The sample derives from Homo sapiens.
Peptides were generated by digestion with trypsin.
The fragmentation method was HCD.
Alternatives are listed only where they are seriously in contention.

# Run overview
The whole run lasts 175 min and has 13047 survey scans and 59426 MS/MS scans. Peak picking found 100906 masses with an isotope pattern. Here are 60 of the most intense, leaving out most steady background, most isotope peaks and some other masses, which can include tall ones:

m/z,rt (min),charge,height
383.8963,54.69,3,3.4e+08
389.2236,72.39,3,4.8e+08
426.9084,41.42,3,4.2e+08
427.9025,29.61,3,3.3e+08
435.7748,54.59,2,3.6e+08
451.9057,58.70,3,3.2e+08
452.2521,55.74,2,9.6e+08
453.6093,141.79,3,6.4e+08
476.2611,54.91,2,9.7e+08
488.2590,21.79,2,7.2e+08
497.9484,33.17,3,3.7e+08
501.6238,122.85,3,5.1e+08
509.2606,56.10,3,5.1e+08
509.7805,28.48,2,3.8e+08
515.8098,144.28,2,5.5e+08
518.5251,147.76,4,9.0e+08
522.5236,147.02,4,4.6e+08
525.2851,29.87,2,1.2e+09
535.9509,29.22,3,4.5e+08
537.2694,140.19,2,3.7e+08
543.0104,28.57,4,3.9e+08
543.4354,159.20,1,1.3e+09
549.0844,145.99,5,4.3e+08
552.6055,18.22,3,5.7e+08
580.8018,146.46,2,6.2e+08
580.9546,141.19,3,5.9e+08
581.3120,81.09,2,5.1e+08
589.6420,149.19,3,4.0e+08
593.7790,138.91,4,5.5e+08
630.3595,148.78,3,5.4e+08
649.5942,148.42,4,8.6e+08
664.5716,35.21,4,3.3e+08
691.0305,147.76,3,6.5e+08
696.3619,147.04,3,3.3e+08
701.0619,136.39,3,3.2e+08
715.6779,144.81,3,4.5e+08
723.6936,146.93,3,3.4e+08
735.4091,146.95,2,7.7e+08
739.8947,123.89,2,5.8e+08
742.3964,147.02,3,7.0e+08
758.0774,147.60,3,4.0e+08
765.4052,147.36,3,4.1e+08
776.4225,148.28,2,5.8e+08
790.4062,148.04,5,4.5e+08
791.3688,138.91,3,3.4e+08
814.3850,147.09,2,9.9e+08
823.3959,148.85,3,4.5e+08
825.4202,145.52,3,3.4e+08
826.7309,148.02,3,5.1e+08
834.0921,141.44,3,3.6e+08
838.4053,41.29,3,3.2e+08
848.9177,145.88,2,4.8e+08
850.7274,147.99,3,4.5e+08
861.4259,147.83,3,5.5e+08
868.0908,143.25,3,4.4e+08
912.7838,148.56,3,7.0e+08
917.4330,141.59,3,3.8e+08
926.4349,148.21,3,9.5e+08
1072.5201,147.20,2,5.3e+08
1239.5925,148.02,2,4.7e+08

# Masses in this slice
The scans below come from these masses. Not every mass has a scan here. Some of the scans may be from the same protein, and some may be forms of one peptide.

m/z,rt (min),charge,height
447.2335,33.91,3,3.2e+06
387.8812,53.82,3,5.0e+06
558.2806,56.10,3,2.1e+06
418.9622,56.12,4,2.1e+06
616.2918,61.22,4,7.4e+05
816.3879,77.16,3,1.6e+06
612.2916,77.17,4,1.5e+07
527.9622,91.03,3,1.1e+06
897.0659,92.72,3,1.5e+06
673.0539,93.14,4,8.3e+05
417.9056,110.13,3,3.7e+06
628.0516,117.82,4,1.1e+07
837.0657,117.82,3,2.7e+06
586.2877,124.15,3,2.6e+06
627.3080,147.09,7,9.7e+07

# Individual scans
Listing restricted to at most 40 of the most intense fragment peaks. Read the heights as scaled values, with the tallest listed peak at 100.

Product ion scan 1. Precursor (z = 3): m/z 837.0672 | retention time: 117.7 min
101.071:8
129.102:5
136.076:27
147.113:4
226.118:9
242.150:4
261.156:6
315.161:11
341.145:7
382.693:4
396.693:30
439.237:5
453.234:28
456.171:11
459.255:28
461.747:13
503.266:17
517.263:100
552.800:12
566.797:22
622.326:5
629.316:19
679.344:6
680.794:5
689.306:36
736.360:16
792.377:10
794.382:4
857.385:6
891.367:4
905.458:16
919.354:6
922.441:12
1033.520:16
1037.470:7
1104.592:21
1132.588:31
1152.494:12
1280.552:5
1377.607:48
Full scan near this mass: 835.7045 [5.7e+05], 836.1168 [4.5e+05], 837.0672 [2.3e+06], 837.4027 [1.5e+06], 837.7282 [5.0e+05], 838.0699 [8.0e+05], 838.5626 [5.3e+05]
Identified fragments: 147.113 = y1+, 261.156 = y3+, 459.255 = y5+, 679.344 = y7+, 736.360 = y8+, 922.441 = y9+, 1037.470 = y10+, 1152.494 = y11+, 1280.552 = y12+, 1377.607 = y13+, 689.306 = y13++, 629.316 = b5+, 315.161 = b5++, 792.377 = b6+, 396.693 = b6++, 905.458 = b7+, 453.234 = b7++, 1033.520 = b8+, 517.263 = b8++, 1132.588 = b9+, 566.797 = b9++, 794.382 = b13++, 129.102 = y1-H2O+, 680.794 = y13-NH3++, 1104.592 = a9+, 226.118 = int PQ, 242.150 = int LQ, 341.145 = int PQD, 456.171 = int PQDD, 101.071 = Imm-Q, 136.076 = Imm-Y
Proposed sequence: ARTYHYLQVPQDDWGGYPTGGK - confident, 99%
From: Disks large-associated protein 3 (DLGAP3, O95886)

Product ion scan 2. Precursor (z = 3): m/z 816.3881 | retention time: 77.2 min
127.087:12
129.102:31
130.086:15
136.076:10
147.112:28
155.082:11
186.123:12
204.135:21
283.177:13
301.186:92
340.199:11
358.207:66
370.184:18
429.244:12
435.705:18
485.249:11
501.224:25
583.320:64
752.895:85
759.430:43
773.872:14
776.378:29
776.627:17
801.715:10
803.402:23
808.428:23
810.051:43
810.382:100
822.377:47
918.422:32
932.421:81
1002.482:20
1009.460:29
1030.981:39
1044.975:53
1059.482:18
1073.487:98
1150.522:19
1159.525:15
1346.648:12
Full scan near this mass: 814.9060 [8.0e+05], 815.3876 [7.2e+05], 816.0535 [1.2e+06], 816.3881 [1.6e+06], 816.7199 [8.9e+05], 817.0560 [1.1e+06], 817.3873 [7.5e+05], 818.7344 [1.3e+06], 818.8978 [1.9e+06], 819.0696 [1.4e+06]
Identified fragments: 147.112 = y1+, 204.135 = y2+, 301.186 = y3+, 358.207 = y4+, 429.244 = y5+, 583.320 = y7+, 803.402 = y9+, 918.422 = y10+, 1346.648 = y14+, 370.184 = b6++, 435.705 = b7++, 501.224 = b8++, 822.377 = b14++, 932.421 = b16++, 1009.460 = b18++, 1044.975 = b19++, 1073.487 = b20++, 1150.522 = b22++, 129.102 = y1-H2O+, 130.086 = y1-NH3+, 186.123 = y2-H2O+, 283.177 = y3-H2O+, 340.199 = y4-H2O+, 810.051 = prec-H2O+++, 810.382 = prec-NH3+++, 127.087 = int PG-CO, 155.082 = int PG, 136.076 = Imm-Y
Proposed sequence: RSAWHTMMVSQGRDGYPGAGPGK selected as M+1 - confident, 99%
From: Disks large-associated protein 3 (DLGAP3, O95886)

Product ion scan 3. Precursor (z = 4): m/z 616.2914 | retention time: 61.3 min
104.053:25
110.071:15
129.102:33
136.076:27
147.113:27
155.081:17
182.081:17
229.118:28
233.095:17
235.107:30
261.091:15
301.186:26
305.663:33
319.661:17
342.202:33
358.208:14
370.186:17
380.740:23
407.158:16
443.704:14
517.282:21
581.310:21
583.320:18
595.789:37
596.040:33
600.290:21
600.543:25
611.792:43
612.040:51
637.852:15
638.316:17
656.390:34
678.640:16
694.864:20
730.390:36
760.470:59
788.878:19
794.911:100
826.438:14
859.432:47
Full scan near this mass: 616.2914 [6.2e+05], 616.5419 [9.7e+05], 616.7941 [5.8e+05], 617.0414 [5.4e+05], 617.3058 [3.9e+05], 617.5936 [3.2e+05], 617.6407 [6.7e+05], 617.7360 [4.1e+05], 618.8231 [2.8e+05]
Identified fragments: 147.113 = y1+, 301.186 = y3+, 358.208 = y4+, 583.320 = y7+, 788.878 = y16++, 638.316 = b5+, 319.661 = b5++, 370.186 = b6++, 443.704 = b7++, 678.640 = b18+++, 129.102 = y1-H2O+, 600.290 = prec-CH4SO++++, 611.792 = prec-H2O++++, 612.040 = prec-NH3++++, 104.053 = Imm-M, 110.071 = Imm-H, 136.076 = Imm-Y, 600.543 = prec-CH4SO++++ M+1
Proposed sequence: RSAWHTM[+15.9949]MVSQGRDGYPGAGPGK - fairly confident, 85%
From: Disks large-associated protein 3 (DLGAP3, O95886)

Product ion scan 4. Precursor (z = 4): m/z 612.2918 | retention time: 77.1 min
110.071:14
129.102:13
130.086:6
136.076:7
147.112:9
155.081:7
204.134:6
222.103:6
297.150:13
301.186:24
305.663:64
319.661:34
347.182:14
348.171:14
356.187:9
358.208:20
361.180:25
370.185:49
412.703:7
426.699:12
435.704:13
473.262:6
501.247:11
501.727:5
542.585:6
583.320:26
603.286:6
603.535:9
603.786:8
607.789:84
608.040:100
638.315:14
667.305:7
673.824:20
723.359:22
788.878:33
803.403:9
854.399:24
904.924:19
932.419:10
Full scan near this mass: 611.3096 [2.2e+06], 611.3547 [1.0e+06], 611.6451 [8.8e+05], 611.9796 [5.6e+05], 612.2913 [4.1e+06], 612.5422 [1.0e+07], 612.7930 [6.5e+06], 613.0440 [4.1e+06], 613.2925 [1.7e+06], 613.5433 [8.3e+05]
Relative to scan 3, the neutral mass is about 16.00 Da lighter. Recurring here: scan 3's b5+, b5++, b6++, y1+, y3+, y4+, y7+ and y16++. Shifted by that mass, divided by the ion's charge: scan 3's b7++ to 435.704.
Identified fragments: 147.112 = y1+, 204.134 = y2+, 301.186 = y3+, 358.208 = y4+, 583.320 = y7+, 803.403 = y9+, 673.824 = y14++, 723.359 = y15++, 788.878 = y16++, 854.399 = y17++, 904.924 = y18++, 638.315 = b5+, 319.661 = b5++, 370.185 = b6++, 435.704 = b7++, 932.419 = b16++, 129.102 = y1-H2O+, 130.086 = y1-NH3+, 361.180 = b6-H2O++, 426.699 = b7-H2O++, 607.789 = prec-H2O++++, 608.040 = prec-NH3++++, 155.081 = int PG, 110.071 = Imm-H, 136.076 = Imm-Y
Proposed sequence: RSAWHTMMVSQGRDGYPGAGPGK - confident, 99%
From: Disks large-associated protein 3 (DLGAP3, O95886)

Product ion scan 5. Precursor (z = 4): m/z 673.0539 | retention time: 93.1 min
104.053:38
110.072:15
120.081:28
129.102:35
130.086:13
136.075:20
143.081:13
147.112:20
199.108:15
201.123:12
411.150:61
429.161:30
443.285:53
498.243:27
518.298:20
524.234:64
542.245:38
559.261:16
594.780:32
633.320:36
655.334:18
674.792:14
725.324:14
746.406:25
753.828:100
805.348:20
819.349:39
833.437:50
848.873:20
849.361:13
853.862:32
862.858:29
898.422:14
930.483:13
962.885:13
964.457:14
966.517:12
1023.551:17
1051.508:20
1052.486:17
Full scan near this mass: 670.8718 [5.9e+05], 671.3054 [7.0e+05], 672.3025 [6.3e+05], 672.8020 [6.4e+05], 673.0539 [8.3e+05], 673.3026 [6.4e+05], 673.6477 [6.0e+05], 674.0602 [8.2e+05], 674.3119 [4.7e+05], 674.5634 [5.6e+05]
Identified fragments: 147.112 = y1+, 518.298 = y5+, 633.320 = y6+, 746.406 = y7+, 833.437 = y8+, 1051.508 = y10+, 559.261 = b11++, 594.780 = b12++, 674.792 = b13++, 725.324 = b14++, 753.828 = b15++, 819.349 = b16++, 862.858 = b17++, 129.102 = y1-H2O+, 130.086 = y1-NH3+, 853.862 = b17-H2O++, 962.885 = b19-H2O++, 201.123 = int SL, 104.053 = Imm-M
Proposed sequence: GRSGGSEGRC[+57.0215]LAC[+57.0215]TGMSMSLDGQSVK selected as M+1 - fairly confident, 90%
From: Disks large-associated protein 3 (DLGAP3, O95886)

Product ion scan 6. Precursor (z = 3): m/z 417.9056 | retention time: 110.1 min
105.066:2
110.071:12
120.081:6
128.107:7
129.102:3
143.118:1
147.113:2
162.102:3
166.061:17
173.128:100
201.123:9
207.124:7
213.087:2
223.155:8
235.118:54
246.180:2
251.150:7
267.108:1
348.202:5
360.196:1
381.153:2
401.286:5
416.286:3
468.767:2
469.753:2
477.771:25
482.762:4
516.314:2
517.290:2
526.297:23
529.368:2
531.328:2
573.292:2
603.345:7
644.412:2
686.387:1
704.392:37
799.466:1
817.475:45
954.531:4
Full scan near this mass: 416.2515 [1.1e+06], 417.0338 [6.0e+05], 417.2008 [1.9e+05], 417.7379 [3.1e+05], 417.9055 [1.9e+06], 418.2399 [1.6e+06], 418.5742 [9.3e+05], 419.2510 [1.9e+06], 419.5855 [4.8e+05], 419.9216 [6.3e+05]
Identified fragments: 401.286 = y3+, 516.314 = y4+, 603.345 = y5+, 704.392 = y6+, 817.475 = y7+, 954.531 = y8+, 477.771 = y8++, 526.297 = y9++, 201.123 = b2+, 686.387 = y6-H2O+, 799.466 = y7-H2O+, 468.767 = y8-H2O++, 517.290 = y9-H2O++, 173.128 = a2+, 207.124 = int PH-CO, 223.155 = int HI-CO, 235.118 = int PH, 251.150 = int HI, 348.202 = int IPH, 110.071 = Imm-H
Proposed sequence: SIPHITSDRLL - confident, 99%
From: Dihydropyrimidinase-related protein 1 (CRMP1, Q14194)

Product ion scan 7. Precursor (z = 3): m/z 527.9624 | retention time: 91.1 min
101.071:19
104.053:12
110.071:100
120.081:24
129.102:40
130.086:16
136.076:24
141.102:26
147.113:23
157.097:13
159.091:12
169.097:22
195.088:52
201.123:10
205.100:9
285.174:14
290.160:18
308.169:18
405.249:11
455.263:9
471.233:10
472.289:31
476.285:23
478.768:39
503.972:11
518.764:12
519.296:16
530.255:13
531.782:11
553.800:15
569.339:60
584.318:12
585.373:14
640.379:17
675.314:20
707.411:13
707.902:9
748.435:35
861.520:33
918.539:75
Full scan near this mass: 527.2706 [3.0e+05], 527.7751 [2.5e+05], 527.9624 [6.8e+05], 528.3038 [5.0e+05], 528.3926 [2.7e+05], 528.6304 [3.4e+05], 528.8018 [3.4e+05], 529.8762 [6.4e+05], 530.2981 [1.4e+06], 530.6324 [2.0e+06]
Identified fragments: 472.289 = y4+, 569.339 = y5+, 285.174 = y5++, 640.379 = y6+, 553.800 = y11++, 169.097 = b2+, 476.285 = b5+, 201.123 = y2-H2O+, 455.263 = y4-NH3+, 141.102 = a2+, 405.249 = int PPPI, 101.071 = Imm-Q
Proposed sequence: APPPIPPGSQAPPRIS - fairly confident, 90%
From: Disks large-associated protein 3 (DLGAP3, O95886)

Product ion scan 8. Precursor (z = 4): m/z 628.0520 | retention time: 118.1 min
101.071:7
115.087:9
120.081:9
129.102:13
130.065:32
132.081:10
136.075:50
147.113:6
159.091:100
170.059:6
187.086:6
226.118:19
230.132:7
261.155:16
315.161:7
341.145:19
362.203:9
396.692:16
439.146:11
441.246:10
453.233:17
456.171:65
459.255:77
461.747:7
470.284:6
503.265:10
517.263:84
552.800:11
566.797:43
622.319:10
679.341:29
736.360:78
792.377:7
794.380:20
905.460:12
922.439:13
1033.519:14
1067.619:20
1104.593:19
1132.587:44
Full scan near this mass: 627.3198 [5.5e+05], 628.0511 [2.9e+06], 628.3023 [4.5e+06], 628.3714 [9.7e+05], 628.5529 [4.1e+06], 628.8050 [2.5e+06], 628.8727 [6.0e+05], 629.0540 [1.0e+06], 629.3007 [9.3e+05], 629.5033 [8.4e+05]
The same neutral mass as scan 1, at another charge and at about the same time. Recurring here: scan 1's b9++, b13++, y1+, y3+, y5+, y7+, y8+ and y9+.
Identified fragments: 147.113 = y1+, 261.155 = y3+, 362.203 = y4+, 459.255 = y5+, 230.132 = y5++, 622.319 = y6+, 679.341 = y7+, 736.360 = y8+, 922.439 = y9+, 315.161 = b5++, 792.377 = b6+, 396.692 = b6++, 905.460 = b7+, 453.233 = b7++, 1033.519 = b8+, 517.263 = b8++, 1132.587 = b9+, 566.797 = b9++, 794.380 = b13++, 129.102 = y1-H2O+, 441.246 = y5-H2O+, 1104.593 = a9+, 226.118 = int PQ, 341.145 = int PQD, 456.171 = int PQDD, 101.071 = Imm-Q, 136.075 = Imm-Y, 159.091 = Imm-W
Proposed sequence: ARTYHYLQVPQDDWGGYPTGGK - confident, 99%
From: Disks large-associated protein 3 (DLGAP3, O95886)

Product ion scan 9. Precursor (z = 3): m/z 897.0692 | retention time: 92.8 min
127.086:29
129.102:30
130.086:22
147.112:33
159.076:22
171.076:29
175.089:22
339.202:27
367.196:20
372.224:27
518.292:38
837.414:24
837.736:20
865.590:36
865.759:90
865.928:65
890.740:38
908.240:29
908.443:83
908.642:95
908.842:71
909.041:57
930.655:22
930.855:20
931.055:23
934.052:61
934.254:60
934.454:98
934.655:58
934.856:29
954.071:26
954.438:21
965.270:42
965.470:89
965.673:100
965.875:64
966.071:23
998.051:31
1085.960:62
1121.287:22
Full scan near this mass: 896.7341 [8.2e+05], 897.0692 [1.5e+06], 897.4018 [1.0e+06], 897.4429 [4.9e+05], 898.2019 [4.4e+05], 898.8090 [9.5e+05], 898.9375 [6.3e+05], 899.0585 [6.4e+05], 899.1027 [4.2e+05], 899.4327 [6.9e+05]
Identified fragments: 147.112 = y1+, 518.292 = y5+, 1085.960 = b21++, 129.102 = y1-H2O+, 130.086 = y1-NH3+, 890.740 = prec-H2O+++
Proposed sequence: GRSGGSEGRC[+57.0215]LAC[+57.0215]TGMSMSLDGQSVK selected as M+1 - tentative, 60%
From: Disks large-associated protein 3 (DLGAP3, O95886), if the peptide is right

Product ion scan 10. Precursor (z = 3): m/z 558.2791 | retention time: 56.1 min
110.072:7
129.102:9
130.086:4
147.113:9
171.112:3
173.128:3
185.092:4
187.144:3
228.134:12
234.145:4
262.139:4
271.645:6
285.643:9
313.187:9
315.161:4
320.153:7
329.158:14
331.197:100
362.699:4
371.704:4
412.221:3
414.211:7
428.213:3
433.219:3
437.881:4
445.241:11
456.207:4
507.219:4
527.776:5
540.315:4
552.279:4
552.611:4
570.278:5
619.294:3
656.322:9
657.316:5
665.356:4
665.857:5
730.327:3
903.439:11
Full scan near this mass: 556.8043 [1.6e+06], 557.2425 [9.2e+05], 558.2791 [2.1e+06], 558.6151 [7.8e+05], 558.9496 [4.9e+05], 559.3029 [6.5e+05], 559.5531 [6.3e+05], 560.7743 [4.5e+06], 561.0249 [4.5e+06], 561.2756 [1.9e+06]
Identified fragments: 147.113 = y1+, 262.139 = y2+, 619.294 = y5+, 903.439 = y8+, 552.279 = y10++, 433.219 = b3+, 570.278 = b4+, 285.643 = b4++, 657.316 = b5+, 329.158 = b5++, 414.211 = b7++, 527.776 = b9++, 129.102 = y1-H2O+, 130.086 = y1-NH3+, 730.327 = y6-NH3+, 320.153 = b5-H2O++, 110.072 = Imm-H
Proposed sequence: REFHSIGVQVEEDK - confident, 99%
From: Disks large-associated protein 3 (DLGAP3, O95886)

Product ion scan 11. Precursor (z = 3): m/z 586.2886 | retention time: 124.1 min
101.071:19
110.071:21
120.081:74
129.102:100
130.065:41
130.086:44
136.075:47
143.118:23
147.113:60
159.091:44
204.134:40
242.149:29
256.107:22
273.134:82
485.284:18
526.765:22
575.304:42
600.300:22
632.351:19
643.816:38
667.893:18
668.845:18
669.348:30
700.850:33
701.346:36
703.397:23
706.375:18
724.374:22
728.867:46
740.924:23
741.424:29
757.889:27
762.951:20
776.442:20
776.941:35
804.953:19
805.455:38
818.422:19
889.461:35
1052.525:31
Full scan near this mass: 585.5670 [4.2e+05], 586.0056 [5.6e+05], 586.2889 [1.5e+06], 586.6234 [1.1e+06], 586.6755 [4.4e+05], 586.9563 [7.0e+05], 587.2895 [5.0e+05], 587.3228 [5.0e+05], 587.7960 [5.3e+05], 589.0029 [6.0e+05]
Identified fragments: 147.113 = y1+, 575.304 = y5+, 703.397 = y6+, 818.422 = y7+, 889.461 = y8+, 1052.525 = y9+, 526.765 = y9++, 600.300 = y10++, 643.816 = y11++, 728.867 = y13++, 129.102 = y1-H2O+, 130.086 = y1-NH3+, 273.134 = a2+, 120.081 = Imm-F, 136.075 = Imm-Y, 159.091 = Imm-W
Proposed sequence: NWGLSFYADKPETTK - confident, 99%
From: Alpha-1-acid glycoprotein 2 (ORM2, P19652)

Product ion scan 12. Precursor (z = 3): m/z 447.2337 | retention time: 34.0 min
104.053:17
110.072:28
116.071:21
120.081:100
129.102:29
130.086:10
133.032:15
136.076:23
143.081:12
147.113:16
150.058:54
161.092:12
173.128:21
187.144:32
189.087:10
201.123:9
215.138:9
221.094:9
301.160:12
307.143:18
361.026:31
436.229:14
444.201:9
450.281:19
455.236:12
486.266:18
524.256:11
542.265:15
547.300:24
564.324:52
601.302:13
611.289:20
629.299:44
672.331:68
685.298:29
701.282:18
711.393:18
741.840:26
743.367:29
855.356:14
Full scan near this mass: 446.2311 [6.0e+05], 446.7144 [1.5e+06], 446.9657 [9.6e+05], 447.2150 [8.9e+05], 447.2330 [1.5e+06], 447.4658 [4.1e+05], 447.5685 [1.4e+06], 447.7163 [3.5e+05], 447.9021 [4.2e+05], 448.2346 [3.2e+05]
Identified fragments: 147.113 = y1+, 450.281 = y3+, 564.324 = y4+, 711.393 = y5+, 301.160 = b3+, 455.236 = b5+, 542.265 = b6+, 629.299 = b7+, 129.102 = y1-H2O+, 130.086 = y1-NH3+, 547.300 = y4-NH3+, 524.256 = b6-H2O+, 611.289 = b7-H2O+, 601.302 = a7+, 120.081 = Imm-F
Proposed sequence: SGRPGSSFNFRK - confident, 99%
From: Disks large-associated protein 3 (DLGAP3, O95886)

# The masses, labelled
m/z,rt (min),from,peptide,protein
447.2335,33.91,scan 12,SGRPGSSFNFRK,DLGAP3
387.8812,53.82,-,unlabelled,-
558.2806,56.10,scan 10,REFHSIGVQVEEDK,DLGAP3
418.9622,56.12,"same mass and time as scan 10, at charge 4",REFHSIGVQVEEDK,DLGAP3
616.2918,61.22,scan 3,RSAWHTM[+15.9949]MVSQGRDGYPGAGPGK,DLGAP3
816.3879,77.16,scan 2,RSAWHTMMVSQGRDGYPGAGPGK selected as M+1,DLGAP3
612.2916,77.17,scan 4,RSAWHTMMVSQGRDGYPGAGPGK,DLGAP3
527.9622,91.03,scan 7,APPPIPPGSQAPPRIS,DLGAP3
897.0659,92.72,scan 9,GRSGGSEGRC[+57.0215]LAC[+57.0215]TGMSMSLDGQSVK selected as M+1 (uncertain),"DLGAP3, if the peptide is right"
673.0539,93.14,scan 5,GRSGGSEGRC[+57.0215]LAC[+57.0215]TGMSMSLDGQSVK selected as M+1,DLGAP3
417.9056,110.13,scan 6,SIPHITSDRLL,CRMP1
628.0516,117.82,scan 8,ARTYHYLQVPQDDWGGYPTGGK,DLGAP3
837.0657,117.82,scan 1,ARTYHYLQVPQDDWGGYPTGGK,DLGAP3
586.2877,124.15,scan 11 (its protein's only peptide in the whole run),NWGLSFYADKPETTK,ORM2 (rests on one peptide)
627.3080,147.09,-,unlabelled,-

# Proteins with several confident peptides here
- Scans 1, 2, 3, 4, 5, 7, 8, 10 and 12: 6 peptides of Disks large-associated protein 3 (DLGAP3, O95886). These scans cover residues 303-351, 362-383, 528-555 and 653-666 of its 979 residues. Scan 9 may belong here too.